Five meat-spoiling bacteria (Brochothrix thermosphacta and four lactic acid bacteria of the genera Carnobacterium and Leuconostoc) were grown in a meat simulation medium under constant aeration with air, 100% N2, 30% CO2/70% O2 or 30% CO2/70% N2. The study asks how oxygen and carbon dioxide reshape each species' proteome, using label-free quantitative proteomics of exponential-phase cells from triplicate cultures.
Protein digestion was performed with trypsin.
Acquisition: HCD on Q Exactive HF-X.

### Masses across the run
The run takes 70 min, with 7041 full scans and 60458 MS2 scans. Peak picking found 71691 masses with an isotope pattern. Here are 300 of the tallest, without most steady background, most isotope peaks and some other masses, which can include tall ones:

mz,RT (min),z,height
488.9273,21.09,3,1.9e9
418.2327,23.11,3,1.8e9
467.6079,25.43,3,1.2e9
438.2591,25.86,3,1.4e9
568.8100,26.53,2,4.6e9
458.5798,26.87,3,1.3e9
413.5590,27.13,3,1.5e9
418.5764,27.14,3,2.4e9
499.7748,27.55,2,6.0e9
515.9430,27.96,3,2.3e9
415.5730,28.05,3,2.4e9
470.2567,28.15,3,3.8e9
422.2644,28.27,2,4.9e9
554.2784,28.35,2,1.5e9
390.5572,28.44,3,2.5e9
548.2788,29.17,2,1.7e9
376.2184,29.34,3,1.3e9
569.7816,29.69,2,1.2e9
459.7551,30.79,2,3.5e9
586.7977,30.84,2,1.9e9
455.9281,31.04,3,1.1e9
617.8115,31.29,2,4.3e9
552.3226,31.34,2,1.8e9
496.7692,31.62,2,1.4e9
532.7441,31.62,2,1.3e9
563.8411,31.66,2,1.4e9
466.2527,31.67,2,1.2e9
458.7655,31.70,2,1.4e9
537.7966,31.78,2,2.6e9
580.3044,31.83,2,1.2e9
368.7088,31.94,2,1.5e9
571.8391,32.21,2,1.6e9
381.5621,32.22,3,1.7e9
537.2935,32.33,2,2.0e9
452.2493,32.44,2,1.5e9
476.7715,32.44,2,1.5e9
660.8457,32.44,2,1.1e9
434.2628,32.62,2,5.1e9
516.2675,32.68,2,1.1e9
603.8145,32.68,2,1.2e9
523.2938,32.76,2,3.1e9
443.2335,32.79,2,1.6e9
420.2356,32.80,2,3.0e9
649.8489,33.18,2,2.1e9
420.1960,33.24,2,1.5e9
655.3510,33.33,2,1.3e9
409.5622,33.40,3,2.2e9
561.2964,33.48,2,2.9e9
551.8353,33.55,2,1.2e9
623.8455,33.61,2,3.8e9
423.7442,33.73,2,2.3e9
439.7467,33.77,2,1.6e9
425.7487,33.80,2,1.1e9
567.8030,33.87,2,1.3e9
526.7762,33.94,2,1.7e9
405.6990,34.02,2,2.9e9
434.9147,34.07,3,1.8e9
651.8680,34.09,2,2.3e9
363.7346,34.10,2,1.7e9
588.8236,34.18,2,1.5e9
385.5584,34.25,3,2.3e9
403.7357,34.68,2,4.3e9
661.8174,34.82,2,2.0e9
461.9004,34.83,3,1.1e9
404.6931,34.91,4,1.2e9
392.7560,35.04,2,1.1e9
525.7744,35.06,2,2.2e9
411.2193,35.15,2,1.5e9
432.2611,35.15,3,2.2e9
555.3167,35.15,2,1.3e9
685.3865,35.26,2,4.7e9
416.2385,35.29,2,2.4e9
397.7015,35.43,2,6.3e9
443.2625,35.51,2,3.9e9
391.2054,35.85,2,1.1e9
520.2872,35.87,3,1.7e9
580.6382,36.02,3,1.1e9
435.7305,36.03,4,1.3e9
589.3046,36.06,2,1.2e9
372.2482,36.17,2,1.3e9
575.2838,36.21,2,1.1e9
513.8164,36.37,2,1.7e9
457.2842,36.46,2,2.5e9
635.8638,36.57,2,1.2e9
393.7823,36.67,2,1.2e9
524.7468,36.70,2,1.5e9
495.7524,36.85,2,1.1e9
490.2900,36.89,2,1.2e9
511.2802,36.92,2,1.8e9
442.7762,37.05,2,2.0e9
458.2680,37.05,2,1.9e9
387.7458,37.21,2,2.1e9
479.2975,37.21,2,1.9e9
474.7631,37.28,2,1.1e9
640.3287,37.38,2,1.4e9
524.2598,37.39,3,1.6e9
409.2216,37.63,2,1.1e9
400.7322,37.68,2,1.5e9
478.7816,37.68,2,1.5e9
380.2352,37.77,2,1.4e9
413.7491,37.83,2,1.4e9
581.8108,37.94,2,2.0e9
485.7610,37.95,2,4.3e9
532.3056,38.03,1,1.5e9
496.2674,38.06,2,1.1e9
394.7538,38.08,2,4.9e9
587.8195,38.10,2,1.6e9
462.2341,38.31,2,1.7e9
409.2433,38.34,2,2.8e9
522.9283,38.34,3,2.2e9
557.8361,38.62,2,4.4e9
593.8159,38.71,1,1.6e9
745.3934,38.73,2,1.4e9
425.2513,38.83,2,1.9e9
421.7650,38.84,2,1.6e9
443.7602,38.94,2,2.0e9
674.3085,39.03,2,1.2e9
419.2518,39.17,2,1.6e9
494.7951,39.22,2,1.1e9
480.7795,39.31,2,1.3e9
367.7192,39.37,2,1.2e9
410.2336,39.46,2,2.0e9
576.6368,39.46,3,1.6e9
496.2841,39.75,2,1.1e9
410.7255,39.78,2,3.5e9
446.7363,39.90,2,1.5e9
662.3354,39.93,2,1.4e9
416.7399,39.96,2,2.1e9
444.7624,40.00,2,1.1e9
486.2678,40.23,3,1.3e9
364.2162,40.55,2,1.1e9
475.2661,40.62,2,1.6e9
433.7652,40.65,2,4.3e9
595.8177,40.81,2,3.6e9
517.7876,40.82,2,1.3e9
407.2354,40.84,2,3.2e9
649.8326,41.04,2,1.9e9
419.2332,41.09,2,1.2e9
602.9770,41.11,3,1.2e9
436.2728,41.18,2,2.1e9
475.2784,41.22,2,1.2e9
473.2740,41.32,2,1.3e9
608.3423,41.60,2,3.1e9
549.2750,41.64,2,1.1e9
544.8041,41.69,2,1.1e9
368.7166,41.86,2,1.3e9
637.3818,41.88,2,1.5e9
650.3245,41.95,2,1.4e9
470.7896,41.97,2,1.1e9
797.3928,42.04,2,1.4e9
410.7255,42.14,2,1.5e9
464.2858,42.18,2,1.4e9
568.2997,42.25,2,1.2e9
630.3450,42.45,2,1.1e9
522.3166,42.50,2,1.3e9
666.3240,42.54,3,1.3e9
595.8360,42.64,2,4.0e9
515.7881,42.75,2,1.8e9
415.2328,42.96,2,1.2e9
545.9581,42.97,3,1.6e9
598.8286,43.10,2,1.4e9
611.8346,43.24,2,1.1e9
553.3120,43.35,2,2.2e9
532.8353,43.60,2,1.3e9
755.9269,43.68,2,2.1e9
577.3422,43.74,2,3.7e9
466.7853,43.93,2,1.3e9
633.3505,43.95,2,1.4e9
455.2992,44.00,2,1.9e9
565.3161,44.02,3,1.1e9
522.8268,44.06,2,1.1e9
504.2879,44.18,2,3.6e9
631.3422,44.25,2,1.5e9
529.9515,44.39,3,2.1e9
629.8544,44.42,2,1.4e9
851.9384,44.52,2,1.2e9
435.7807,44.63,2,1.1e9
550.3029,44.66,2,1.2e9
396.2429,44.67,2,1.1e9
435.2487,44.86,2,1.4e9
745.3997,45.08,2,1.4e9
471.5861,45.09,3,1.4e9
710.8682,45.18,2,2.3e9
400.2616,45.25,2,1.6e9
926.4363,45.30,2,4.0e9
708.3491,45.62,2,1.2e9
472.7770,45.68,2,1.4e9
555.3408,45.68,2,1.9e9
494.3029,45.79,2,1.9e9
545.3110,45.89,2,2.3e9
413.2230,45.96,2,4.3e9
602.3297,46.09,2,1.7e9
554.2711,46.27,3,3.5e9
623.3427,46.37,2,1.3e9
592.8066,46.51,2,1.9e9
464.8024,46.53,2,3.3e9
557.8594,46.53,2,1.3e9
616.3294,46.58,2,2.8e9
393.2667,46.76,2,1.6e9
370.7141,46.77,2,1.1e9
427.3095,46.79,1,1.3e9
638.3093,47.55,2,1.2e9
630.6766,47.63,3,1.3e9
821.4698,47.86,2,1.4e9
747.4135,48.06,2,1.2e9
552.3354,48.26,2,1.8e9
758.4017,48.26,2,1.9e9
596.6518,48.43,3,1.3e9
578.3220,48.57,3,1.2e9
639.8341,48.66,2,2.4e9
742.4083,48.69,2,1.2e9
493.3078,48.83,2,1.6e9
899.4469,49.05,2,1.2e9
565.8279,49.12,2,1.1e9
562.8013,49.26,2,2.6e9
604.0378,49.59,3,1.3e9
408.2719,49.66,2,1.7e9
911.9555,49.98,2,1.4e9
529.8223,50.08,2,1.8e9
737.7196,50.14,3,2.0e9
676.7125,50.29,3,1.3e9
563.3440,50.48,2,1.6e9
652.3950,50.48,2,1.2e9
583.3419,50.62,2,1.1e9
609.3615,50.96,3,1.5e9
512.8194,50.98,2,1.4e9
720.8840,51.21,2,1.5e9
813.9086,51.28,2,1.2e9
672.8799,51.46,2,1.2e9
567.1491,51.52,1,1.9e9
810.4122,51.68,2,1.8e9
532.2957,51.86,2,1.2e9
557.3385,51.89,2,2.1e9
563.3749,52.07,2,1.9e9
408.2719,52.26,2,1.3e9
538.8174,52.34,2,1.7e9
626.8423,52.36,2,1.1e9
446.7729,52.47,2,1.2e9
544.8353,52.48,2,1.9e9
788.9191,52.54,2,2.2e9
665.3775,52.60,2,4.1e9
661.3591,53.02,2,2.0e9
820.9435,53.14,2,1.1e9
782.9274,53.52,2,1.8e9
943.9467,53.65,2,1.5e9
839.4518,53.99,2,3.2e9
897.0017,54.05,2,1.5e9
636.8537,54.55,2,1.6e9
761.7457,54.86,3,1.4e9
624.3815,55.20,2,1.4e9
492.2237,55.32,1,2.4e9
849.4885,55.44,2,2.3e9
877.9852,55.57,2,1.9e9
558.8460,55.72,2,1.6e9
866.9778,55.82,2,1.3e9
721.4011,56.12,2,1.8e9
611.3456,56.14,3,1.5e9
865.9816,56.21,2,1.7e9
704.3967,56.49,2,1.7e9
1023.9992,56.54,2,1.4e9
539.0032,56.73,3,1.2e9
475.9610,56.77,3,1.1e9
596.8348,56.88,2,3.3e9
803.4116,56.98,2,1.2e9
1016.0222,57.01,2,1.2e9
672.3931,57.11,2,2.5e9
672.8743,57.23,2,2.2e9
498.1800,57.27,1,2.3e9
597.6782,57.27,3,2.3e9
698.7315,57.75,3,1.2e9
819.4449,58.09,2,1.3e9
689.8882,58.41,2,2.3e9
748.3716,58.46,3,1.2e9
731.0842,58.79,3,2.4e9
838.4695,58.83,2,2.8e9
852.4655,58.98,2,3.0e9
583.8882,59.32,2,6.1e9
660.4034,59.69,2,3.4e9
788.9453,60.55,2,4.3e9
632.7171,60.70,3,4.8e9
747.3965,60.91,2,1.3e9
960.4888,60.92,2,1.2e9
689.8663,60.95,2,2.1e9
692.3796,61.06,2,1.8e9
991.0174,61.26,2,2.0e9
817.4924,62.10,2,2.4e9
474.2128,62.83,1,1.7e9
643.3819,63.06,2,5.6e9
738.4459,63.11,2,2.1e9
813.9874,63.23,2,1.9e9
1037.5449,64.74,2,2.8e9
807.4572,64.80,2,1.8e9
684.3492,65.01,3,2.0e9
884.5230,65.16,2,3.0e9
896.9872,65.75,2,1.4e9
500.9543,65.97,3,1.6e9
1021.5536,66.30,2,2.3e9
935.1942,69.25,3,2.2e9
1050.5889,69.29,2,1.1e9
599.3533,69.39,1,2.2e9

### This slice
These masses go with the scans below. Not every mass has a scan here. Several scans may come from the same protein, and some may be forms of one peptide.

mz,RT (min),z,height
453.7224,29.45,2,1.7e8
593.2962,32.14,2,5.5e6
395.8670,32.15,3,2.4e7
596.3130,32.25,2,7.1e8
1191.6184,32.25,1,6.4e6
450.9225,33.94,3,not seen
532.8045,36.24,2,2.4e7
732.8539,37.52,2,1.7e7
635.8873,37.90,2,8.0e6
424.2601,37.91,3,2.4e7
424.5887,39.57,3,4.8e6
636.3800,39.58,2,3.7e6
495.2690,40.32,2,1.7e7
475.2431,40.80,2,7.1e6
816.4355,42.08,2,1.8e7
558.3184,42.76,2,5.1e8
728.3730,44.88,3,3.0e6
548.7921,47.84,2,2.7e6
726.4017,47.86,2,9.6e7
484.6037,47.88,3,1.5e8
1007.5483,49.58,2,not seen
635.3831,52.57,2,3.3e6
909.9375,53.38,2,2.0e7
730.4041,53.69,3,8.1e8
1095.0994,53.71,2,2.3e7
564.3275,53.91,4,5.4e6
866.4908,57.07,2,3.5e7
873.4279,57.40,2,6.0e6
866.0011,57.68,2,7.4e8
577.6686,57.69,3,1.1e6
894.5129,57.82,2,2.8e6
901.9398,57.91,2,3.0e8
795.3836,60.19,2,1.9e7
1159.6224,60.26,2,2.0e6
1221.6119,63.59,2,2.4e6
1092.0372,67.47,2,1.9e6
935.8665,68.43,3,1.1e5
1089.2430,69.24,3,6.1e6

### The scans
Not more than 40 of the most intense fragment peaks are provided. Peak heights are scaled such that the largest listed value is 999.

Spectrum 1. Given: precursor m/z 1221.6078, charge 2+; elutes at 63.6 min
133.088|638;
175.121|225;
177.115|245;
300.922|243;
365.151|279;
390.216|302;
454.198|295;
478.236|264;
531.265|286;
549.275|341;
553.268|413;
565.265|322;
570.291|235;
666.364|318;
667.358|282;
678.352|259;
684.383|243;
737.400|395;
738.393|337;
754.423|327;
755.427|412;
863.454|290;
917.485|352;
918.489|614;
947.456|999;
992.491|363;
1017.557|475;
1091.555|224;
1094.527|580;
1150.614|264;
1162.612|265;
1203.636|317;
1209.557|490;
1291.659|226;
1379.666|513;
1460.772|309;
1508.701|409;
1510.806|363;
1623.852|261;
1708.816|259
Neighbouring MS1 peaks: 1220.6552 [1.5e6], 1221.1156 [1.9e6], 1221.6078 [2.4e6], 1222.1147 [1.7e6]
Peptide call: SYNLALASLEGLDFPGDISESSR selected as M+1 [99%]
Annotated peaks: 947.46 = y(9) | 1094.53 = y(10) | 1379.67 = y(13) | 1209.56 = y(11) | 1508.70 = y(14) | 549.28 = b(5) | 565.27 = y(5) | 531.27 = b(5)-H2O | 365.15 = b(3) | 478.24 = b(4) | 678.35 = y(6) | 1708.82 = y(16) | 175.12 = y(1)

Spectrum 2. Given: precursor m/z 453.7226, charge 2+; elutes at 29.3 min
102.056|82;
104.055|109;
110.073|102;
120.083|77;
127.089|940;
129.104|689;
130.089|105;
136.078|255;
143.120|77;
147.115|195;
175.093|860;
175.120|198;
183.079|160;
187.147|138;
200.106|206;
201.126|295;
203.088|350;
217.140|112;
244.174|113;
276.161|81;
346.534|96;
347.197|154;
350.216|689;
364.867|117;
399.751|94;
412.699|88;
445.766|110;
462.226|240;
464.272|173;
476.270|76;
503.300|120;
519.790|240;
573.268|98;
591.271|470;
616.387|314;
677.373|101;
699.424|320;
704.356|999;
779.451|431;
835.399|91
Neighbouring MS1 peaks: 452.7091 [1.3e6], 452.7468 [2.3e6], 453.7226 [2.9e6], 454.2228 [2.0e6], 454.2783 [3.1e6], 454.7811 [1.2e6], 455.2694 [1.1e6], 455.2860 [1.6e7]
Peptide call: AMIEDAEK [99%]
Annotated peaks: 704.36 = y(6) | 175.09 = a(2) | 129.10 = y(1)-H2O | 591.27 = y(5) | 203.09 = b(2) | 462.23 = y(4) | 147.12 = y(1) | 347.20 = y(3) | 104.06 = imm(M) | 130.09 = y(1)-NH3 | 835.40 = y(7) | 102.06 = imm(E) | 276.16 = y(2)

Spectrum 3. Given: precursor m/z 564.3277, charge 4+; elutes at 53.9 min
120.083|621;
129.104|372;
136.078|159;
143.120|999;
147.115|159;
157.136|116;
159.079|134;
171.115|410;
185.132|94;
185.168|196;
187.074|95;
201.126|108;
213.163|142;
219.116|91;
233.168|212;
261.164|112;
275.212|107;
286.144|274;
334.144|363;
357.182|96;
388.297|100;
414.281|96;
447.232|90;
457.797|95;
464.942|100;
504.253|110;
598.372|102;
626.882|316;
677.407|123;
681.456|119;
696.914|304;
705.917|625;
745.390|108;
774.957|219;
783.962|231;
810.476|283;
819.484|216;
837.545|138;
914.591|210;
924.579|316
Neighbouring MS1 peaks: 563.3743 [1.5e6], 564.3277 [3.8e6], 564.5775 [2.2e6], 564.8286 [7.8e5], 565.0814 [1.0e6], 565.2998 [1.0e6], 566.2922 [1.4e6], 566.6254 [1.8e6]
Peptide call: GLDAFIAGVGTGGTISGVGHVLKK [99%]
Annotated peaks: 143.12 = a(2) | 705.92 = y(15)++ | 120.08 = imm(F) | 171.12 = b(2) | 129.10 = y(1)-H2O | 334.14 = DAF internal | 626.88 = y(13)++ | 924.58 = y(9) | 696.91 = y(15)-H2O++ | 810.48 = y(18)-H2O++ | 286.14 = b(3) | 783.96 = y(17)++ | 774.96 = y(17)-H2O++ | 819.48 = y(18)++ | 233.17 = FI-CO internal | 185.17 = VL-CO internal | 147.12 = y(1) | 213.16 = VL internal | 837.55 = y(8) | 159.08 = GT internal | 677.41 = y(14)++ | 681.46 = y(6) | 157.14 = IA-CO internal | 261.16 = FI internal | 504.25 = b(5) | 201.13 = IS internal | 275.21 = y(2) | 598.37 = y(12)++ | 388.30 = y(3) | 357.18 = b(4) | 187.07 = DA internal | 185.13 = IA internal | 219.12 = AF internal | 447.23 = LDAF internal

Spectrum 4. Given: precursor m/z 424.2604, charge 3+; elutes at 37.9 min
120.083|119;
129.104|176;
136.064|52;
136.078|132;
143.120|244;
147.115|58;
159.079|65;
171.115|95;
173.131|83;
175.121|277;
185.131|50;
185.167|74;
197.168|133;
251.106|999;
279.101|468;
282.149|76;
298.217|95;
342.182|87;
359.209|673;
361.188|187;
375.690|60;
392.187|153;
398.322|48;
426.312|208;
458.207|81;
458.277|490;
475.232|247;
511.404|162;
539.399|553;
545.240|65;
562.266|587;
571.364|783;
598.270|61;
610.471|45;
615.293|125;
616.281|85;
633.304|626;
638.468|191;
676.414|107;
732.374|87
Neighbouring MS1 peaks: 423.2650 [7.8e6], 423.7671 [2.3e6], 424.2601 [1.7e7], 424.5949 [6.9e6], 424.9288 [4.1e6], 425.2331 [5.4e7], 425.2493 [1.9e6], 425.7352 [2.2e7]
Peptide call: KILAIVASNGER [99%]
Annotated peaks: 633.30 = y(6) | 562.27 = y(5) | 539.40 = b(5) | 175.12 = y(1) | 475.23 = y(4) | 426.31 = b(4) | 638.47 = b(6) | 361.19 = y(3) | 511.40 = a(5) | 615.29 = y(6)-H2O | 298.22 = ILA internal | 732.37 = y(7) | 616.28 = y(6)-NH3 | 458.21 = y(4)-NH3 | 545.24 = y(5)-NH3 | 610.47 = a(6)
Likely co-fragmented peptide: DYLVPSR, charge 2, m/z 425.23; its peaks: 279.10 = b(2) | 359.21 = y(3) | 392.19 = b(3) | 458.28 = y(4) | 571.36 = y(5)

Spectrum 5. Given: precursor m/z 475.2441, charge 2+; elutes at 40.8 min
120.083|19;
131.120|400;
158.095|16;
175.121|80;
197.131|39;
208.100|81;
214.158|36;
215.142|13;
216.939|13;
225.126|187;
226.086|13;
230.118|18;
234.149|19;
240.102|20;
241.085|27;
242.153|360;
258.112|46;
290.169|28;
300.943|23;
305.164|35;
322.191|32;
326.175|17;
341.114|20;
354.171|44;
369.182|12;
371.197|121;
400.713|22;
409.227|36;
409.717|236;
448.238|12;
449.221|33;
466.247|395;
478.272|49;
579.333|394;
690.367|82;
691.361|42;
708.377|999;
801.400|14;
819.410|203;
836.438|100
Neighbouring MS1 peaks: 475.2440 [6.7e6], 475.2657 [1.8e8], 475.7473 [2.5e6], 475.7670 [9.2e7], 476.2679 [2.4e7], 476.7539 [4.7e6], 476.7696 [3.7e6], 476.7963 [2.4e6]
Peptide call: none found

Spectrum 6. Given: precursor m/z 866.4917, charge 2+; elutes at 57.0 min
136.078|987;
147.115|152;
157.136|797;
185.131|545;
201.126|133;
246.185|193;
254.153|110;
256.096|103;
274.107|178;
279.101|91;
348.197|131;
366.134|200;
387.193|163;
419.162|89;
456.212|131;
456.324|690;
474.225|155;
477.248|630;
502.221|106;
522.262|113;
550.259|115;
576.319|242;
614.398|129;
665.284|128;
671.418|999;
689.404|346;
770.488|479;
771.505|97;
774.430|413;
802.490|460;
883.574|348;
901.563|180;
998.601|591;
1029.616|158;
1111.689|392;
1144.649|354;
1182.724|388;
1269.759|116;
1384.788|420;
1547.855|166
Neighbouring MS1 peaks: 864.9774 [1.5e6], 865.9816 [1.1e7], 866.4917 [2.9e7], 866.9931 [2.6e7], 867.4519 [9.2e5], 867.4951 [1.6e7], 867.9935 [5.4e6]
Peptide call: AIYN[Deamidated]SALDLVGGTPIVK [99%]
Annotated peaks: 671.42 = y(7) | 136.08 = imm(Y) | 157.14 = a(2) | 456.32 = y(4) | 998.60 = y(10) | 185.13 = b(2) | 770.49 = y(8) | 1384.79 = y(14) | 774.43 = y(15)++ | 1111.69 = y(11) | 1182.72 = y(12) | 883.57 = y(9) | 366.13 = YN[Deamidated]S internal | 246.19 = y(2) | 274.11 = N[Deamidated]SA internal | 1547.86 = y(15) | 387.19 = N[Deamidated]SAL internal | 147.12 = y(1) | 348.20 = b(3) | 614.40 = y(6) | 1269.76 = y(13) | 550.26 = b(5) | 522.26 = a(5) | 256.10 = N[Deamidated]SA-H2O internal | 279.10 = YN[Deamidated] internal

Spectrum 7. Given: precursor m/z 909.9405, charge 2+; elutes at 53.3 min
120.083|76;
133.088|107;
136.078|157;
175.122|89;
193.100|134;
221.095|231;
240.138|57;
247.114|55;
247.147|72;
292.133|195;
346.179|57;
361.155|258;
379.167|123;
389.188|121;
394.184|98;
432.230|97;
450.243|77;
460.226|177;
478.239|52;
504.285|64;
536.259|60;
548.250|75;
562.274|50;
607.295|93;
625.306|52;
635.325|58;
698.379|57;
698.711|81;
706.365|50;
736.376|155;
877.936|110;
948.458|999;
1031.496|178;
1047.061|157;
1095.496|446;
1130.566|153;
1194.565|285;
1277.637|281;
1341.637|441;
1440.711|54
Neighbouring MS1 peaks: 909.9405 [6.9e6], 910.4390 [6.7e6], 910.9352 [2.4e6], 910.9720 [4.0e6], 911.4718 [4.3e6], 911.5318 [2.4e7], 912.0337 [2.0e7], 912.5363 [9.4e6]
Peptide call: GYASVFVM[Oxidation]PDTMSIER [99%]
Annotated peaks: 948.46 = y(8) | 1095.50 = y(9) | 1341.64 = y(11) | 1194.57 = y(10) | 1277.64 = y(11)-CH4SO | 361.16 = b(4)-H2O | 221.10 = b(2) | 292.13 = b(3) | 1031.50 = y(9)-CH4SO | 460.23 = b(5)-H2O | 136.08 = imm(Y) | 736.38 = y(6) | 1130.57 = y(10)-CH4SO | 193.10 = a(2) | 379.17 = b(4) | 877.94 = prec-CH4SO++ | 394.18 = FVM[Oxidation] internal | 607.30 = b(6)-H2O | 175.12 = y(1) | 450.24 = a(5) | 120.08 = imm(F) | 548.25 = y(9)++ | 247.15 = VF internal | 504.29 = y(4) | 635.33 = y(5) | 247.11 = VM[Oxidation] internal | 1440.71 = y(12) | 478.24 = b(5) | 625.31 = b(6) | 706.37 = b(7)-H2O

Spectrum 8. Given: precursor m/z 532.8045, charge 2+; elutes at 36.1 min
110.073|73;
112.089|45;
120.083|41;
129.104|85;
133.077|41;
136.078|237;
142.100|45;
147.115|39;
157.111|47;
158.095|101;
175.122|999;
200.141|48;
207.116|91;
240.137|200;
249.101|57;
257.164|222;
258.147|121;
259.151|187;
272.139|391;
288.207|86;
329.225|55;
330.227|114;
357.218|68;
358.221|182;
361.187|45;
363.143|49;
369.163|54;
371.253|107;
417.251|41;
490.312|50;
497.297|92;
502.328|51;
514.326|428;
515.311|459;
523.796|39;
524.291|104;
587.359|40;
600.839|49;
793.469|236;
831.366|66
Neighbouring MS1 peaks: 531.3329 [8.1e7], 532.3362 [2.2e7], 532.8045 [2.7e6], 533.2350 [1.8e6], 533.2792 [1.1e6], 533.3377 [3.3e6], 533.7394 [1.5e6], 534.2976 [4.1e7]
Peptide call: EKGYWILR [45%] or something else [55%]
Annotated peaks: 175.12 = y(1) | 136.08 = imm(Y) | 240.14 = b(2)-H2O | 258.15 = b(2) | 524.29 = prec-NH3++ | 158.10 = y(1)-NH3 | 288.21 = y(2) | 587.36 = y(4) | 523.80 = prec-H2O++

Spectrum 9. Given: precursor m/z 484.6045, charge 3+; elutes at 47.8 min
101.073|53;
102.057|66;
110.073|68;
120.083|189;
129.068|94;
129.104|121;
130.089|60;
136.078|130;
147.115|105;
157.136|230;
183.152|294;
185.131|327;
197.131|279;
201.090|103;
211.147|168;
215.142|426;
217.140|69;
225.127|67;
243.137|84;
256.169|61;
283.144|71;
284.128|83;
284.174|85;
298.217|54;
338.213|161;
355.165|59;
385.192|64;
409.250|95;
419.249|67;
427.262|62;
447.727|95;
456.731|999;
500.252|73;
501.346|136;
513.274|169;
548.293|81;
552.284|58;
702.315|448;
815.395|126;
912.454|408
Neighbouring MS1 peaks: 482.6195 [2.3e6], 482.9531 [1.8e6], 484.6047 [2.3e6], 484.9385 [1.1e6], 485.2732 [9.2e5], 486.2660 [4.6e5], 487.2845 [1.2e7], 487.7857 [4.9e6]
Peptide call: EIIALPISDSEHK [99%]
Annotated peaks: 456.73 = y(8)++ | 702.32 = y(6) | 215.14 = a(2) | 912.45 = y(8) | 185.13 = IA internal | 183.15 = LP-CO internal | 157.14 = IA-CO internal | 513.27 = y(9)++ | 211.15 = LP internal | 338.21 = b(3)-H2O | 815.40 = y(7) | 129.10 = y(1)-H2O | 147.12 = y(1) | 447.73 = y(8)-H2O++ | 409.25 = b(4)-H2O | 284.17 = y(2) | 243.14 = b(2) | 500.25 = y(4) | 110.07 = imm(H) | 225.13 = b(2)-H2O | 102.06 = a(1) | 427.26 = b(4) | 130.09 = y(1)-NH3 | 298.22 = IIA internal

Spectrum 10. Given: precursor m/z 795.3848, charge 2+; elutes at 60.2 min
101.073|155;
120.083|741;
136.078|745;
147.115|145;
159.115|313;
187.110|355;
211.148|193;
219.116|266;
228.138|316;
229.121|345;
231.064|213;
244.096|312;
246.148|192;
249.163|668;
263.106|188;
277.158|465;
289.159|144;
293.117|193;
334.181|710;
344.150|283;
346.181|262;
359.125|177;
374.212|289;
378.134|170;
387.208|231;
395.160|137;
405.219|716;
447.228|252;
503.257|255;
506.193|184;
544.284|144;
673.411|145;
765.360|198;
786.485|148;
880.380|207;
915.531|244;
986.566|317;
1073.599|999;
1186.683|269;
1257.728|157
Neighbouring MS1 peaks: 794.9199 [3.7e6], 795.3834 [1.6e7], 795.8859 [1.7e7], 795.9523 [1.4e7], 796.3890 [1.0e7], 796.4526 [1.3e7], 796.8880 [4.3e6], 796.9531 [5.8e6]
Peptide call: YLSTPLYEFDDQV [60%] or something else [40%]
Annotated peaks: 136.08 = imm(Y) | 120.08 = imm(F) | 249.16 = a(2) | 277.16 = b(2) | 229.12 = y(2)-NH3 | 344.15 = y(3)-NH3 | 346.18 = b(3)-H2O | 447.23 = b(4)-H2O | 246.15 = y(2) | 544.28 = b(5)-H2O

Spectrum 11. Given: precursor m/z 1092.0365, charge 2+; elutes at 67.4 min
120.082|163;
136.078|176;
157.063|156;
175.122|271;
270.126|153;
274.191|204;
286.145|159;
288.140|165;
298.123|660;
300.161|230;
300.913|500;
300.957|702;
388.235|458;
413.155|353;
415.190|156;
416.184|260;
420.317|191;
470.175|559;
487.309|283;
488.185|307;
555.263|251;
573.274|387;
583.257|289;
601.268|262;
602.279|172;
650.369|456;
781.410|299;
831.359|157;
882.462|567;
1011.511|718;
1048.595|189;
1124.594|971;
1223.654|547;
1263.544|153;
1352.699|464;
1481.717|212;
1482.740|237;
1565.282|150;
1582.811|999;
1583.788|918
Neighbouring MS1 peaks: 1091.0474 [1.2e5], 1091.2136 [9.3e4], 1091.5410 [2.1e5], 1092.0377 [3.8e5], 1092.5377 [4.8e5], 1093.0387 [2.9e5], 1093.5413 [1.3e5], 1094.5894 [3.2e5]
Peptide call: EWDGITEEVLETMYVNVR [99%]
Annotated peaks: 1582.81 = y(13) | 1124.59 = y(9) | 1011.51 = y(8) | 298.12 = b(2)-H2O | 882.46 = y(7) | 470.18 = b(4)-H2O | 1223.65 = y(10) | 1352.70 = y(11) | 388.24 = y(3) | 650.37 = y(5) | 573.27 = a(5) | 413.16 = b(3)-H2O | 488.19 = b(4) | 781.41 = y(6) | 583.26 = b(5)-H2O | 487.31 = y(4) | 175.12 = y(1) | 601.27 = b(5) | 1481.72 = y(12) | 274.19 = y(2) | 136.08 = imm(Y) | 288.14 = a(2) | 286.15 = DGI internal | 831.36 = b(7)

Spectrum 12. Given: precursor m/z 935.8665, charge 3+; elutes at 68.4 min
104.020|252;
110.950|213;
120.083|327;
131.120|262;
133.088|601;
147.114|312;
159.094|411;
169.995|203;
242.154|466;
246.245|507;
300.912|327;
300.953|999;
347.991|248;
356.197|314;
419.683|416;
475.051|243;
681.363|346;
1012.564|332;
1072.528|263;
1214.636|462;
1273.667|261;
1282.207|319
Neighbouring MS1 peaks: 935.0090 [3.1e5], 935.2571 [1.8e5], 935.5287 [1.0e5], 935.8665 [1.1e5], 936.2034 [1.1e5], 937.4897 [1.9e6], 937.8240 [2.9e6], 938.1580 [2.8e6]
Peptide call: no confident match

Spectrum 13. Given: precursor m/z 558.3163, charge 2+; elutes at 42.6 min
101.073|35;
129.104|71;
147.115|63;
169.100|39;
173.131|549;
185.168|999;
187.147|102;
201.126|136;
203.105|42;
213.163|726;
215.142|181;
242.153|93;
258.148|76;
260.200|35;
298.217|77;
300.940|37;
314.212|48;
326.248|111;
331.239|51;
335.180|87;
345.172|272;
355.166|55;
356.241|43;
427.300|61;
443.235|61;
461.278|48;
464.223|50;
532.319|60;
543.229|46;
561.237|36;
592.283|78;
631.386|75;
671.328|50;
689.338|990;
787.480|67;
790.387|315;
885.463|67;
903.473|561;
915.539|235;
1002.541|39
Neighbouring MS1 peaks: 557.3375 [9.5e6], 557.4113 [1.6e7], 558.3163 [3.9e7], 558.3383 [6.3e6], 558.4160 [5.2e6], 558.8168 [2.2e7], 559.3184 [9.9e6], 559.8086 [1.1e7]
Peptide call: LVLTPGAEGMK [99%]
Annotated peaks: 185.17 = a(2) | 689.34 = y(7) | 213.16 = b(2) | 903.47 = y(9) | 790.39 = y(8) | 345.17 = y(7)++ | 215.14 = LT internal | 326.25 = b(3) | 187.15 = LT-CO internal | 335.18 = y(3) | 592.28 = y(6) | 129.10 = y(1)-H2O | 885.46 = y(9)-H2O | 147.12 = y(1) | 427.30 = b(4) | 443.24 = y(9)-H2O++ | 355.17 = PGAE internal | 464.22 = y(4) | 671.33 = y(7)-H2O | 314.21 = VLT internal | 543.23 = PGAEGM internal | 1002.54 = y(10)

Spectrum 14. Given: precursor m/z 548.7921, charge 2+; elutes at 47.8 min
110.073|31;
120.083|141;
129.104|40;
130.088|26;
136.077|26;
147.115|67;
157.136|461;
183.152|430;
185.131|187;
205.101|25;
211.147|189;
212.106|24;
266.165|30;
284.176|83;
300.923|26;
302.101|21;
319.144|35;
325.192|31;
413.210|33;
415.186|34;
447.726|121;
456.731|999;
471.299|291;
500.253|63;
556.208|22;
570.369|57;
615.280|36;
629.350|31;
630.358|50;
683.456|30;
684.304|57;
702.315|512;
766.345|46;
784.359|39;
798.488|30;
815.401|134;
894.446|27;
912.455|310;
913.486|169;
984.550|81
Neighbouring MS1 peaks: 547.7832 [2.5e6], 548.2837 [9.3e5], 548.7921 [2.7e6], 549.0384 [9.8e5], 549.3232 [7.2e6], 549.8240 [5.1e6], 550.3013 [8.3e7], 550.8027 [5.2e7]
Relative to scan 9, this peptide measures about 355.22 Da lighter. Shared peaks include scan 9's y(1), y(2), y(4), y(6), y(7), y(8) and y(8)++.
Peptide call: ALPISDSEHK [99%]
Annotated peaks: 456.73 = y(8)++ | 702.32 = y(6) | 157.14 = a(2) | 183.15 = LP-CO internal | 912.46 = y(8) | 211.15 = LP internal | 185.13 = b(2) | 815.40 = y(7) | 447.73 = y(8)-H2O++ | 284.18 = y(2) | 147.12 = y(1) | 500.25 = y(4) | 684.30 = y(6)-H2O | 129.10 = y(1)-H2O | 615.28 = y(5) | 413.21 = PISD internal | 110.07 = imm(H) | 266.17 = y(2)-H2O | 894.45 = y(8)-H2O | 130.09 = y(1)-NH3

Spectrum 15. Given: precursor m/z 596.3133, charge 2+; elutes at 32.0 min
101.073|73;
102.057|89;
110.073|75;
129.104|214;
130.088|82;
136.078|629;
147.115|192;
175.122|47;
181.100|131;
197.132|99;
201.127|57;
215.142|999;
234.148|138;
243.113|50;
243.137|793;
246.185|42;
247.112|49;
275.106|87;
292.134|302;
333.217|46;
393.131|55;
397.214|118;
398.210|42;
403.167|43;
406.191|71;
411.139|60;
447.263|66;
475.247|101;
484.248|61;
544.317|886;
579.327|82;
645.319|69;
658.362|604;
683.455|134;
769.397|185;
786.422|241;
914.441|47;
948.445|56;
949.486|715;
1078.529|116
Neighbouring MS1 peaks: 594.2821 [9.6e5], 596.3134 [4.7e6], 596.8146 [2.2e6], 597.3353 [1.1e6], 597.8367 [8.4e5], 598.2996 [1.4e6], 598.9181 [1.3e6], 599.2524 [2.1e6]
Peptide call: LEYQNPGGSVK [99%]
Annotated peaks: 215.14 = a(2) | 544.32 = y(6) | 243.14 = b(2) | 949.49 = y(9) | 136.08 = imm(Y) | 658.36 = y(7) | 292.13 = YQ internal | 786.42 = y(8) | 129.10 = y(1)-H2O | 147.12 = y(1) | 769.40 = y(8)-NH3 | 1078.53 = y(10) | 475.25 = y(9)++ | 102.06 = imm(E) | 130.09 = y(1)-NH3 | 101.07 = imm(Q) | 447.26 = y(5) | 243.11 = QN internal | 333.22 = y(3) | 398.21 = PGGSV internal | 246.19 = y(2)

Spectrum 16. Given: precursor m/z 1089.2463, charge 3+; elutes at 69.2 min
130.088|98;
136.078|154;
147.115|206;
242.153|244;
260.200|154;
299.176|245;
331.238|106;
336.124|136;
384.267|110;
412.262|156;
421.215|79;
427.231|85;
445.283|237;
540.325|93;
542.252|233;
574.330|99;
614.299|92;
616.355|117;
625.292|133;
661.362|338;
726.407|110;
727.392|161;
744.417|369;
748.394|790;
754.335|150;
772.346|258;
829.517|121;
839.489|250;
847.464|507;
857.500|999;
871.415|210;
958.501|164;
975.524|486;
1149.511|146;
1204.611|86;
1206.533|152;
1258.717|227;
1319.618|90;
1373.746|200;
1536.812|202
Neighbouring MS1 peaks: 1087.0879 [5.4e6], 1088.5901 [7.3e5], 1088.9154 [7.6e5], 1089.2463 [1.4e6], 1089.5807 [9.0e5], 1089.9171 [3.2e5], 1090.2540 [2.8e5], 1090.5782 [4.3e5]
Peptide call: IQGIGAGFIPDTLDTEVYDGILQVSSENALK selected as M+2 [99%]
Annotated peaks: 857.50 = b(9) | 748.39 = y(7) | 847.46 = y(8) | 975.52 = y(9) | 744.42 = b(8) | 661.36 = y(6) | 839.49 = b(9)-H2O | 299.18 = b(3) | 242.15 = b(2) | 445.28 = y(4) | 542.25 = PDTLD internal | 1258.72 = y(12) | 147.12 = y(1) | 1536.81 = y(14) | 1373.75 = y(13) | 958.50 = y(9)-NH3 | 727.39 = b(8)-NH3 | 412.26 = b(4) | 136.08 = imm(Y) | 260.20 = y(2) | 336.12 = YDG internal | 384.27 = a(4) | 726.41 = b(8)-H2O | 331.24 = y(3) | 574.33 = y(5) | 130.09 = y(1)-NH3 | 540.33 = b(6)

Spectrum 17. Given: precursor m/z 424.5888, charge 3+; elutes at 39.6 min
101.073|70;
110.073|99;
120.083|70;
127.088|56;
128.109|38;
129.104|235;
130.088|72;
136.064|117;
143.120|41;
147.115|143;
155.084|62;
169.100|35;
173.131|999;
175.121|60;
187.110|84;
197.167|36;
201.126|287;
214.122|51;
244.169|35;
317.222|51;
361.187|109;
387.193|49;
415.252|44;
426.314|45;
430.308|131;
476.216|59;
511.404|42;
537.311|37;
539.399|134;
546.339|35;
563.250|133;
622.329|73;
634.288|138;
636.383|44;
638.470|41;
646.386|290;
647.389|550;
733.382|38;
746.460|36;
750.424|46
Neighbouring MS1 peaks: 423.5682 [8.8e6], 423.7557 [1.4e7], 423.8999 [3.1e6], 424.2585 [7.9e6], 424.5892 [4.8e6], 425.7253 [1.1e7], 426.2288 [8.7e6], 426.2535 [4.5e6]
Compared with scan 4, this peptide measures about 0.99 Da heavier. Shared peaks include scan 4's b(4), b(5), b(6), y(1) and y(3). Moved by the same mass: scan 4's y(4) to 476.22, y(5) to 563.25, y(6) to 634.29.
Peptide call: KILAIVASN[Deamidated]GER [99%]
Annotated peaks: 634.29 = y(6) | 539.40 = b(5) | 563.25 = y(5) | 361.19 = y(3) | 175.12 = y(1) | 476.22 = y(4) | 426.31 = b(4) | 636.38 = prec++ | 511.40 = a(5) | 638.47 = b(6)

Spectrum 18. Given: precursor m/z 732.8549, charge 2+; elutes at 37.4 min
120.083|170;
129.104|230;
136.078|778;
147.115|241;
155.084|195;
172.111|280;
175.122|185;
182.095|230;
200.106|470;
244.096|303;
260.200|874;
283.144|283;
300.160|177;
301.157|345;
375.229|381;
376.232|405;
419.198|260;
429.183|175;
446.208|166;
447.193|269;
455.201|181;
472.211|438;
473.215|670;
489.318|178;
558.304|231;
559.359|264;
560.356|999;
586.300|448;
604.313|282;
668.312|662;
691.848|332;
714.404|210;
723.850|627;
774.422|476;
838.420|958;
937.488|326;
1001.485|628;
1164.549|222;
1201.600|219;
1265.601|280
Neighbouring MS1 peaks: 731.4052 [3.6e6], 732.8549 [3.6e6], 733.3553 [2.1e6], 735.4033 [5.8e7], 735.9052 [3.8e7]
Peptide call: QATYYGIGM[Oxidation]STTR [99%]
Annotated peaks: 838.42 = y(8) | 136.08 = imm(Y) | 668.31 = y(6) | 1001.49 = y(9) | 723.85 = prec-H2O++ | 774.42 = y(8)-CH4SO | 200.11 = b(2) | 301.16 = b(3) | 937.49 = y(9)-CH4SO | 283.14 = b(3)-H2O | 604.31 = y(6)-CH4SO | 1265.60 = y(11) | 172.11 = a(2) | 447.19 = b(4)-NH3 | 182.10 = b(2)-H2O | 1164.55 = y(10) | 1201.60 = y(11)-CH4SO | 175.12 = y(1) | 446.21 = b(4)-H2O

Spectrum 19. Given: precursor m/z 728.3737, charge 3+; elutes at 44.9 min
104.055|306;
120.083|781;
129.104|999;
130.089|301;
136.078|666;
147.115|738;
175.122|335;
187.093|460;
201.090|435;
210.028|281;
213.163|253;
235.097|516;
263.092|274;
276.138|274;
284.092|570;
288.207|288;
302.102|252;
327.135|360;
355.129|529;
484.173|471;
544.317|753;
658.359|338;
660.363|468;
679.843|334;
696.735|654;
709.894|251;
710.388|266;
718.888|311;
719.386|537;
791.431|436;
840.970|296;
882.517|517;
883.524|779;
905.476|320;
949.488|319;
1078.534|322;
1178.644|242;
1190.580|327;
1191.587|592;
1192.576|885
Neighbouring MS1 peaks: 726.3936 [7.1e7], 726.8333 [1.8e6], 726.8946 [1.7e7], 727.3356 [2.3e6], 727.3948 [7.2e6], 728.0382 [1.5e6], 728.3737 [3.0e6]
Peptide call: EGDAEVYVKLEYQNPGGSVK selected as M+1 [99%]
Annotated peaks: 129.10 = y(1)-H2O | 544.32 = y(6) | 147.12 = y(1) | 136.08 = imm(Y) | 284.09 = b(3)-H2O | 355.13 = b(4)-H2O | 484.17 = b(5)-H2O | 660.36 = y(12)++ | 791.43 = y(14)++ | 201.09 = AE internal | 658.36 = y(7) | 1078.53 = y(10) | 905.48 = y(16)++ | 949.49 = y(9) | 130.09 = y(1)-NH3 | 840.97 = y(15)++ | 302.10 = b(3) | 709.89 = y(13)++

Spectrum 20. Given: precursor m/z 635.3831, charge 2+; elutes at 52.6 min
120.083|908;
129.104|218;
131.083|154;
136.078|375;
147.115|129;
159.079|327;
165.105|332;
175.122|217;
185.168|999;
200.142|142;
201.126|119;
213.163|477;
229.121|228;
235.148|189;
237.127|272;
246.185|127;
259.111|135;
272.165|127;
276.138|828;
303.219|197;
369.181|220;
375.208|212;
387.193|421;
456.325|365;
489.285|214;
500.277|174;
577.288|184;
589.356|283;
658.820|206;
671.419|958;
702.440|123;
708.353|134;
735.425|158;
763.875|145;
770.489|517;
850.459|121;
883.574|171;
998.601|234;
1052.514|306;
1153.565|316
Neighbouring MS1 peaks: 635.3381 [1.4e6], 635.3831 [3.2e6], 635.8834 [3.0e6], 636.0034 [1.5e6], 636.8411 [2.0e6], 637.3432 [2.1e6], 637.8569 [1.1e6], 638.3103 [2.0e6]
Relative to scan 6, this peptide measures about 462.22 Da lighter. Recurring here: scan 6's y(1), y(2), y(4), y(7), y(8), y(9) and y(10).
Peptide call: SALDLVGGTPIVK [99%]
Annotated peaks: 671.42 = y(7) | 770.49 = y(8) | 387.19 = b(4) | 456.33 = y(4) | 159.08 = b(2) | 998.60 = y(10) | 369.18 = b(4)-H2O | 129.10 = y(1)-H2O | 500.28 = b(5) | 883.57 = y(9) | 131.08 = a(2) | 147.12 = y(1) | 246.19 = y(2) | 272.17 = b(3)

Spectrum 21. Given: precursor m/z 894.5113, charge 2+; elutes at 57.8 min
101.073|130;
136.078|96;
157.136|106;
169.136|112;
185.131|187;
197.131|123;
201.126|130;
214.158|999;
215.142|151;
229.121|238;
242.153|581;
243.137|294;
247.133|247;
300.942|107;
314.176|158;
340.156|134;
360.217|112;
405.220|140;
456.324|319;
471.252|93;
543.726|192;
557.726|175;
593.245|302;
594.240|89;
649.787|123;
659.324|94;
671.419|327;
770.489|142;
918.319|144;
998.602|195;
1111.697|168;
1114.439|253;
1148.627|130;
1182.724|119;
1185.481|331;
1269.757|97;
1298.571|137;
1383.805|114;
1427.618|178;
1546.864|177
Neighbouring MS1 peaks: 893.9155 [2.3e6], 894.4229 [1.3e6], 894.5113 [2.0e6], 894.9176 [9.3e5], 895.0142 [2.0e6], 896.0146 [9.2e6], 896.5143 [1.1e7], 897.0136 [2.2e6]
Compared with scan 6, this peptide measures about 56.04 Da heavier. Shared peaks include that scan's y(4), y(7), y(8), y(10), y(11), y(12) and y(13).
Peptide call: [Carbamidomethyl]-AIYNSALDLVGGTPIVK [70%] or something else [30%]
Annotated peaks: 214.16 = a(2) | 242.15 = b(2) | 671.42 = y(7) | 456.32 = y(4) | 229.12 = LD internal | 998.60 = y(10) | 185.13 = AL internal | 1546.86 = y(15) | 1111.70 = y(11) | 770.49 = y(8) | 405.22 = b(3) | 101.07 = a(1) | 201.13 = LD-CO internal | 1182.72 = y(12) | 1383.81 = y(14) | 157.14 = AL-CO internal | 1269.76 = y(13) | 136.08 = imm(Y) | 659.32 = b(6)-H2O

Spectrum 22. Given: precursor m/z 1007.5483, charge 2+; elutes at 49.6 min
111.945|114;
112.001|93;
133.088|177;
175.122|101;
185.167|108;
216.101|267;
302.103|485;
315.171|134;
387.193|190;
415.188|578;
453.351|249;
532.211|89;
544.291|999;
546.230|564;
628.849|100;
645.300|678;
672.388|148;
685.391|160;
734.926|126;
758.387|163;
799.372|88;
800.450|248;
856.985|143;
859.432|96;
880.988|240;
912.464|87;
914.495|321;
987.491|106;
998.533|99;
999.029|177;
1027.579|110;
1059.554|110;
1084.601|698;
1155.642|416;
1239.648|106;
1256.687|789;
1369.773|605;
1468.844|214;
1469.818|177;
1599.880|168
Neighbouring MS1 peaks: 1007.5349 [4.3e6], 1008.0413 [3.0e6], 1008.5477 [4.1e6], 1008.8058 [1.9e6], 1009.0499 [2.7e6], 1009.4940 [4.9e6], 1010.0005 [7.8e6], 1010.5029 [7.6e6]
Peptide call: DADIMVITAGINQKPGQSR [90%]
Annotated peaks: 544.29 = y(5) | 1256.69 = y(12) | 1084.60 = y(10) | 645.30 = b(6) | 1369.77 = y(13) | 415.19 = b(4) | 546.23 = b(5) | 302.10 = b(3) | 1155.64 = y(11) | 914.50 = y(8) | 216.10 = QS internal | 800.45 = y(7) | 1468.84 = y(14) | 387.19 = a(4) | 999.03 = prec-NH3++ | 1599.88 = y(15) | 758.39 = b(7) | 685.39 = y(13)++ | 672.39 = y(6) | 856.99 = y(16)++ | 734.93 = y(14)++ | 1027.58 = y(9) | 987.49 = b(10) | 175.12 = y(1) | 628.85 = y(12)++ | 998.53 = prec-H2O++ | 859.43 = b(8) | 912.46 = b(9)-H2O

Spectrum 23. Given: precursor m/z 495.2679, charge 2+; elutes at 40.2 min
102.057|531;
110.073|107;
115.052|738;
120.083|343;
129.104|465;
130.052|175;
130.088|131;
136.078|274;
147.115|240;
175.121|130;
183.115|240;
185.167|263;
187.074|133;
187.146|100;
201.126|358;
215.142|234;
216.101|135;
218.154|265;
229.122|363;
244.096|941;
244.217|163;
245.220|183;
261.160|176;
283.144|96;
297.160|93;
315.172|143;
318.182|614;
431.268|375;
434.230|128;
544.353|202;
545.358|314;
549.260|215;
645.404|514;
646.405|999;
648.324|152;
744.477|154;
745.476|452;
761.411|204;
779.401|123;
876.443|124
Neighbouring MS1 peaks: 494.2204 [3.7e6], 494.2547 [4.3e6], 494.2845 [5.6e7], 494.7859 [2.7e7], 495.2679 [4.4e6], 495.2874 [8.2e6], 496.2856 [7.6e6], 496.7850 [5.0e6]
Peptide call: LDLVDTN[Deamidated]AK [95%]
Annotated peaks: 129.10 = y(1)-H2O | 229.12 = b(2) | 201.13 = a(2) | 218.15 = y(2) | 147.12 = y(1) | 549.26 = y(5) | 761.41 = y(7) | 648.32 = y(6) | 315.17 = y(3)-H2O | 130.09 = y(1)-NH3 | 434.23 = y(4) | 876.44 = y(8)

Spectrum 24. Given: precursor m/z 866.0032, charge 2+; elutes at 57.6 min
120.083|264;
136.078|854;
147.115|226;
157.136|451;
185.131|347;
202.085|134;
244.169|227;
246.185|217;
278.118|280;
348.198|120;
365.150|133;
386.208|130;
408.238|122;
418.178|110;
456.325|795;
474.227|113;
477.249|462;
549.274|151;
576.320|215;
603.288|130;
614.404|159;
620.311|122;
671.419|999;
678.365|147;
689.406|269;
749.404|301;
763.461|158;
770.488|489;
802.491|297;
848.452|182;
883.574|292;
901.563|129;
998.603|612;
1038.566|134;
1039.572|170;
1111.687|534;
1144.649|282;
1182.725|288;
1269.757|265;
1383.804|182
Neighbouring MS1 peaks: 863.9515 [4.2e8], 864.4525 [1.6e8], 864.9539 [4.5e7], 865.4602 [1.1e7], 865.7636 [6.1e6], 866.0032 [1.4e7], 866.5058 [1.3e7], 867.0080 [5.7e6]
Against scan 6, this peptide measures about 0.98 Da lighter. Shared peaks include that scan's y(4), y(7), y(8), y(9), y(10), y(11), y(12) and y(13). Shifted by that mass: scan 6's b(5) to 549.27, y(14) to 1383.80.
Peptide call: AIYNSALDLVGGTPIVK [99%]
Annotated peaks: 671.42 = y(7) | 136.08 = imm(Y) | 456.33 = y(4) | 998.60 = y(10) | 1111.69 = y(11) | 770.49 = y(8) | 157.14 = a(2) | 185.13 = b(2) | 883.57 = y(9) | 1182.73 = y(12) | 278.12 = YN internal | 1269.76 = y(13) | 147.12 = y(1) | 246.19 = y(2) | 1383.80 = y(14) | 549.27 = b(5) | 202.09 = NS internal | 365.15 = YNS internal | 386.21 = NSAL internal | 603.29 = b(6)-NH3 | 620.31 = b(6) | 348.20 = b(3)

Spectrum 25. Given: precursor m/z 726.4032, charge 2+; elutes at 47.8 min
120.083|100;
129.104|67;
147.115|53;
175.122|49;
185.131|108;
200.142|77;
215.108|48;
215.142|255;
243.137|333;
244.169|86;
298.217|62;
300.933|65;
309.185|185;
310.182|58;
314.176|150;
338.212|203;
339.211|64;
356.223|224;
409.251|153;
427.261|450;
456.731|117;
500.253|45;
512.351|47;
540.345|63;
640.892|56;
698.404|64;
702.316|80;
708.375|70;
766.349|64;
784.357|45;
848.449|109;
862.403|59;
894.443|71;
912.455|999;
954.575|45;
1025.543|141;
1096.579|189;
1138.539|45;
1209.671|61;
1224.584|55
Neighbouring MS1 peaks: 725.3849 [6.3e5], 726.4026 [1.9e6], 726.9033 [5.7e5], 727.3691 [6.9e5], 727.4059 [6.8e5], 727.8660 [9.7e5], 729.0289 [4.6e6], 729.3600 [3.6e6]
Same neutral mass as scan 9, at another charge and at about the same time. Recurring here: that scan's b(2), b(4), y(1), y(4), y(6), y(8) and y(8)++.
Peptide call: EIIALPISDSEHK [99%]
Annotated peaks: 912.46 = y(8) | 427.26 = b(4) | 243.14 = b(2) | 215.14 = a(2) | 356.22 = b(3) | 338.21 = b(3)-H2O | 1096.58 = y(10) | 409.25 = b(4)-H2O | 1025.54 = y(9) | 456.73 = y(8)++ | 185.13 = IA internal | 702.32 = y(6) | 894.44 = y(8)-H2O | 129.10 = y(1)-H2O | 540.35 = b(5) | 298.22 = IIA internal | 1209.67 = y(11) | 147.12 = y(1) | 512.35 = a(5) | 500.25 = y(4)

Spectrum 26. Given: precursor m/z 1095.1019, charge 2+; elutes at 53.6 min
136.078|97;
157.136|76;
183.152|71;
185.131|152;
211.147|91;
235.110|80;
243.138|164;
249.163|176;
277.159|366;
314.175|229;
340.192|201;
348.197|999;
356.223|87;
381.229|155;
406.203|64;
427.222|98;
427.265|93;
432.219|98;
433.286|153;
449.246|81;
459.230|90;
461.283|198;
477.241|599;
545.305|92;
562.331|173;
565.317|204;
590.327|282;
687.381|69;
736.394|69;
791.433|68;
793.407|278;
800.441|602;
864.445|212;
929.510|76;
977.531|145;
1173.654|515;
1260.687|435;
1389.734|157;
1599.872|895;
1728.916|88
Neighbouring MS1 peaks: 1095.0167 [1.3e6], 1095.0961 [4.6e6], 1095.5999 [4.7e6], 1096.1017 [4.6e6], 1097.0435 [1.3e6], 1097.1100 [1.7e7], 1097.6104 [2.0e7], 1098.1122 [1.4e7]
Peptide call: IYALEPLESPVLAGGNPSPHK [99%]
Annotated peaks: 348.20 = b(3) | 1599.87 = y(16) | 800.44 = y(16)++ | 477.24 = YALE internal | 1173.65 = y(12) | 1260.69 = y(13) | 277.16 = b(2) | 590.33 = b(5) | 793.41 = y(8) | 314.18 = ALE internal | 864.45 = y(9) | 565.32 = y(5) | 340.19 = LEP internal | 461.28 = b(4) | 249.16 = a(2) | 562.33 = a(5) | 243.14 = LE internal | 1389.73 = y(14) | 381.23 = y(3) | 433.29 = a(4) | 185.13 = AL internal | 977.53 = y(10) | 427.22 = PLES internal | 136.08 = imm(Y) | 211.15 = PL internal | 1728.92 = y(17) | 235.11 = YA internal | 157.14 = AL-CO internal | 929.51 = b(8) | 183.15 = PL-CO internal | 687.38 = b(6) | 791.43 = y(16)-H2O++

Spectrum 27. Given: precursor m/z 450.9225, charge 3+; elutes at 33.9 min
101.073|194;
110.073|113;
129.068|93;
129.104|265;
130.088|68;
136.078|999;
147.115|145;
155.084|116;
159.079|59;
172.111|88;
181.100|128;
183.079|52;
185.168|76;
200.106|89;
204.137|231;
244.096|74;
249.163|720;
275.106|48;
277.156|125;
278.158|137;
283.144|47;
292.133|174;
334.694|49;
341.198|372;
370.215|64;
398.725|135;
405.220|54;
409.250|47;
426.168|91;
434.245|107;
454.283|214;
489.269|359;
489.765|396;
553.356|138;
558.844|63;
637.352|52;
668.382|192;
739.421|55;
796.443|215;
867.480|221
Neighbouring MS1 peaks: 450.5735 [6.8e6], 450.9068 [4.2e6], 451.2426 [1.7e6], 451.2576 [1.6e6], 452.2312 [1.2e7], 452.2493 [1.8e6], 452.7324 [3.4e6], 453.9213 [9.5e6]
Peptide call: LVKEGDAEVYVK selected as M+1 [50%] or something else [50%]
Annotated peaks: 136.08 = imm(Y) | 147.12 = y(1) | 185.17 = a(2) | 130.09 = y(1)-NH3 | 637.35 = y(5) | 409.25 = y(3)

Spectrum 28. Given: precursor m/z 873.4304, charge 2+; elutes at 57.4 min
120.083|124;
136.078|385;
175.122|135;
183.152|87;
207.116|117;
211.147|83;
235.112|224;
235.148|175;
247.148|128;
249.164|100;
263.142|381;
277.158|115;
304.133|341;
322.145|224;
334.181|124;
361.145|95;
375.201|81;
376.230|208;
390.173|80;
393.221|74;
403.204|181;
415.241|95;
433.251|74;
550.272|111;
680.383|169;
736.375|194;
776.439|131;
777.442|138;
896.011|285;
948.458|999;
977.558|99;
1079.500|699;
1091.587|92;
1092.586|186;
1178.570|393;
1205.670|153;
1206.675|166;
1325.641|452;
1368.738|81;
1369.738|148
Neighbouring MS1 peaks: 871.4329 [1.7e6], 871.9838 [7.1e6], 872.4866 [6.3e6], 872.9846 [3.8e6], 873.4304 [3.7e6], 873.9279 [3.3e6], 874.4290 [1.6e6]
Compared with scan 7, this peptide measures about 73.02 Da lighter. The peaks in common include that scan's y(1), y(6) and y(8).
Peptide call: YASVFVMPDTMSIER [99%]
Annotated peaks: 948.46 = y(8) | 1079.50 = y(9) | 1325.64 = y(11) | 1178.57 = y(10) | 136.08 = imm(Y) | 304.13 = b(3)-H2O | 322.15 = b(3) | 235.11 = b(2) | 736.38 = y(6) | 403.20 = b(4)-H2O | 175.12 = y(1) | 247.15 = VF internal | 120.08 = imm(F) | 334.18 = SVF internal | 207.12 = a(2) | 550.27 = b(5)-H2O | 433.25 = SVFV internal

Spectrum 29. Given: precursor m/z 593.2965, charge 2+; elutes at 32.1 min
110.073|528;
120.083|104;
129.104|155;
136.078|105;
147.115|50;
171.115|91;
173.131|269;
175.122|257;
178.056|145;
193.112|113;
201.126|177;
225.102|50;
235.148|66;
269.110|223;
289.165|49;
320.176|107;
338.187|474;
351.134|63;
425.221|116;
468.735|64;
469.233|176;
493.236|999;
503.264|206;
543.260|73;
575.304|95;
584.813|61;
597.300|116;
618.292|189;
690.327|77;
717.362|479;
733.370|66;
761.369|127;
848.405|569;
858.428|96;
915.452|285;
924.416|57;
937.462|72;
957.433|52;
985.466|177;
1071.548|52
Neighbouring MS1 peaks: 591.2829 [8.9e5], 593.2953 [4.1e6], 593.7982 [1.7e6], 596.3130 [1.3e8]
Peptide call: TVHMVDVNDR [99%]
Annotated peaks: 493.24 = y(8)++ | 848.41 = y(7) | 110.07 = imm(H) | 717.36 = y(6) | 338.19 = b(3) | 173.13 = a(2) | 175.12 = y(1) | 269.11 = HM internal | 503.26 = y(4) | 618.29 = y(5) | 985.47 = y(8) | 201.13 = b(2) | 469.23 = b(4) | 320.18 = b(3)-H2O

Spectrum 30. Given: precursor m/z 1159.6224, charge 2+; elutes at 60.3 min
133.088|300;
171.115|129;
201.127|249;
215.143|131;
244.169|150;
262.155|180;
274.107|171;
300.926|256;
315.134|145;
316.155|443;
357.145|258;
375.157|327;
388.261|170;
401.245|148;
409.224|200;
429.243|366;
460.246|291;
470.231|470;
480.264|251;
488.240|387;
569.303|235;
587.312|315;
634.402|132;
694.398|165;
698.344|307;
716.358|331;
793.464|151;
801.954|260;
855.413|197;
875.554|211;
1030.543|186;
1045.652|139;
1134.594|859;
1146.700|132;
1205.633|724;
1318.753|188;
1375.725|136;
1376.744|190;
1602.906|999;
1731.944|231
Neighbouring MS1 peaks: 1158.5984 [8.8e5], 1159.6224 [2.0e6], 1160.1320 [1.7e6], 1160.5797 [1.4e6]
Peptide call: TGDTIVEPTSGNTGIGLAFVAAVK [90%]
Annotated peaks: 1602.91 = y(17) | 470.23 = b(5)-H2O | 488.24 = b(5) | 716.36 = b(7) | 375.16 = b(4) | 587.31 = b(6) | 698.34 = b(7)-H2O | 460.25 = a(5) | 801.95 = y(17)++ | 357.15 = b(4)-H2O | 569.30 = b(6)-H2O | 1731.94 = y(18) | 875.55 = y(9) | 274.11 = b(3) | 388.26 = y(4) | 694.40 = y(15)-NH3++ | 1045.65 = y(11) | 1146.70 = y(12) | 634.40 = y(6) | 215.14 = TI internal | 171.12 = GI internal

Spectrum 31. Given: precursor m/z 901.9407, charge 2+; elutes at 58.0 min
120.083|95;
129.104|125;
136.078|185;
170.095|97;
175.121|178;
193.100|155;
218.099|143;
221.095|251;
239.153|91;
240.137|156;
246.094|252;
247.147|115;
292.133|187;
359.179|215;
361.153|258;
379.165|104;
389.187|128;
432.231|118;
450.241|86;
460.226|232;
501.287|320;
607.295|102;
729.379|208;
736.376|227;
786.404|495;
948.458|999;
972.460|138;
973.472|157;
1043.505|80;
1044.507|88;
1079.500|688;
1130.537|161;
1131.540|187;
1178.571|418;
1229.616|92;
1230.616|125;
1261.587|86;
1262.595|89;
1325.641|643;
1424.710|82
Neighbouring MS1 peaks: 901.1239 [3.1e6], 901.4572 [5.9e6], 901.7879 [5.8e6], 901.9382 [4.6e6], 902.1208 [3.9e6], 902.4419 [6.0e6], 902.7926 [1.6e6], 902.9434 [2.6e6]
Relative to scan 7, this peptide measures about 16.00 Da lighter. Recurring here: scan 7's b(2), b(3), b(4), y(1), y(6) and y(8). Shifted by that mass: scan 7's y(9) to 1079.50, y(10) to 1178.57, y(11) to 1325.64, y(12) to 1424.71.
Peptide call: GYASVFVMPDTMSIER [99%]
Annotated peaks: 948.46 = y(8) | 1079.50 = y(9) | 1325.64 = y(11) | 1178.57 = y(10) | 361.15 = b(4)-H2O | 221.10 = b(2) | 460.23 = b(5)-H2O | 736.38 = y(6) | 292.13 = b(3) | 136.08 = imm(Y) | 175.12 = y(1) | 193.10 = a(2) | 247.15 = VF internal | 379.17 = b(4) | 607.30 = b(6)-H2O | 120.08 = imm(F) | 1424.71 = y(12)

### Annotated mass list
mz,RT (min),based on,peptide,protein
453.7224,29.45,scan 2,AMIEDAEK,cysK
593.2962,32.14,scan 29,TVHMVDVNDR,Class I SAM-dependent methyltransferase (A0A1D2KCY1)
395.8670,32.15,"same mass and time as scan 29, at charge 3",TVHMVDVNDR,Class I SAM-dependent methyltransferase (A0A1D2KCY1)
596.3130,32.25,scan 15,LEYQNPGGSVK,cysK
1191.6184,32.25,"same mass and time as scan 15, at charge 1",LEYQNPGGSVK,cysK
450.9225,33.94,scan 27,LVKEGDAEVYVK selected as M+1 (only a guess),"cysK, if the peptide is right"
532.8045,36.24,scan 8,EKGYWILR (only a guess),"Class I SAM-dependent methyltransferase (A0A1D2KCY1), if the peptide is right"
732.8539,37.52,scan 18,QATYYGIGM[Oxidation]STTR,lctE
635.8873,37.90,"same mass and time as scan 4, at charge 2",KILAIVASNGER,cysK
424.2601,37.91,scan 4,KILAIVASNGER,cysK
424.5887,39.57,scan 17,KILAIVASN[Deamidated]GER,cysK
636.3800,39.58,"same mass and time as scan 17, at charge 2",KILAIVASN[Deamidated]GER,cysK
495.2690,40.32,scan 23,LDLVDTN[Deamidated]AK,lctE
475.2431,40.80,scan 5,unlabelled,-
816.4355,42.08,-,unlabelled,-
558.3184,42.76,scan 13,LVLTPGAEGMK,cysK
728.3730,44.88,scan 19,EGDAEVYVKLEYQNPGGSVK selected as M+1,cysK
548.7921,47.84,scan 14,ALPISDSEHK,lctE
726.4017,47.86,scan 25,EIIALPISDSEHK,lctE
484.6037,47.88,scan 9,EIIALPISDSEHK,lctE
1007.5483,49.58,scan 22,DADIMVITAGINQKPGQSR,lctE
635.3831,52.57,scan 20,SALDLVGGTPIVK,cysK
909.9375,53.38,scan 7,GYASVFVM[Oxidation]PDTMSIER,cysK
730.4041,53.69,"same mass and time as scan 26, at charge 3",IYALEPLESPVLAGGNPSPHK,cysK
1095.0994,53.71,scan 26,IYALEPLESPVLAGGNPSPHK,cysK
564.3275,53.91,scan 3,GLDAFIAGVGTGGTISGVGHVLKK,cysK
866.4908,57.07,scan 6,AIYN[Deamidated]SALDLVGGTPIVK,cysK
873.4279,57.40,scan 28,YASVFVMPDTMSIER,cysK
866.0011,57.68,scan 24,AIYNSALDLVGGTPIVK,cysK
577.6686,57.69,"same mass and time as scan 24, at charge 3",AIYNSALDLVGGTPIVK,cysK
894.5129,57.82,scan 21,[Carbamidomethyl]-AIYNSALDLVGGTPIVK (uncertain),"cysK, if the peptide is right"
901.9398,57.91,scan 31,GYASVFVMPDTMSIER,cysK
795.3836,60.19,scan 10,YLSTPLYEFDDQV (uncertain),"cysK, if the peptide is right"
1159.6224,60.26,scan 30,TGDTIVEPTSGNTGIGLAFVAAVK,cysK
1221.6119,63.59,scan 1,SYNLALASLEGLDFPGDISESSR selected as M+1,menC
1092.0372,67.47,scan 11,EWDGITEEVLETMYVNVR,lctE
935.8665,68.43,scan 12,unlabelled,-
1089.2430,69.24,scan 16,IQGIGAGFIPDTLDTEVYDGILQVSSENALK selected as M+2,cysK

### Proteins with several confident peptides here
- Scans 2, 3, 4, 6, 7, 13, 15, 16, 17, 19, 20, 24, 26, 28, 30 and 31: 13 peptides of Cysteine synthase (cysK, A0A1D2L0I8). These scans cover residues 2-18, 25-44, 50-57, 63-102, 113-123, 169-192, 199-250 and 286-297 of its 310 residues. Scans 10, 21 and 27 may belong here too.
- Scans 9, 11, 14, 18, 22, 23 and 25: 6 peptides of L-lactate dehydrogenase (lctE, A0A1D2KFU4). These scans cover residues 73-100, 198-215, 226-238 and 281-293 of its 310 residues.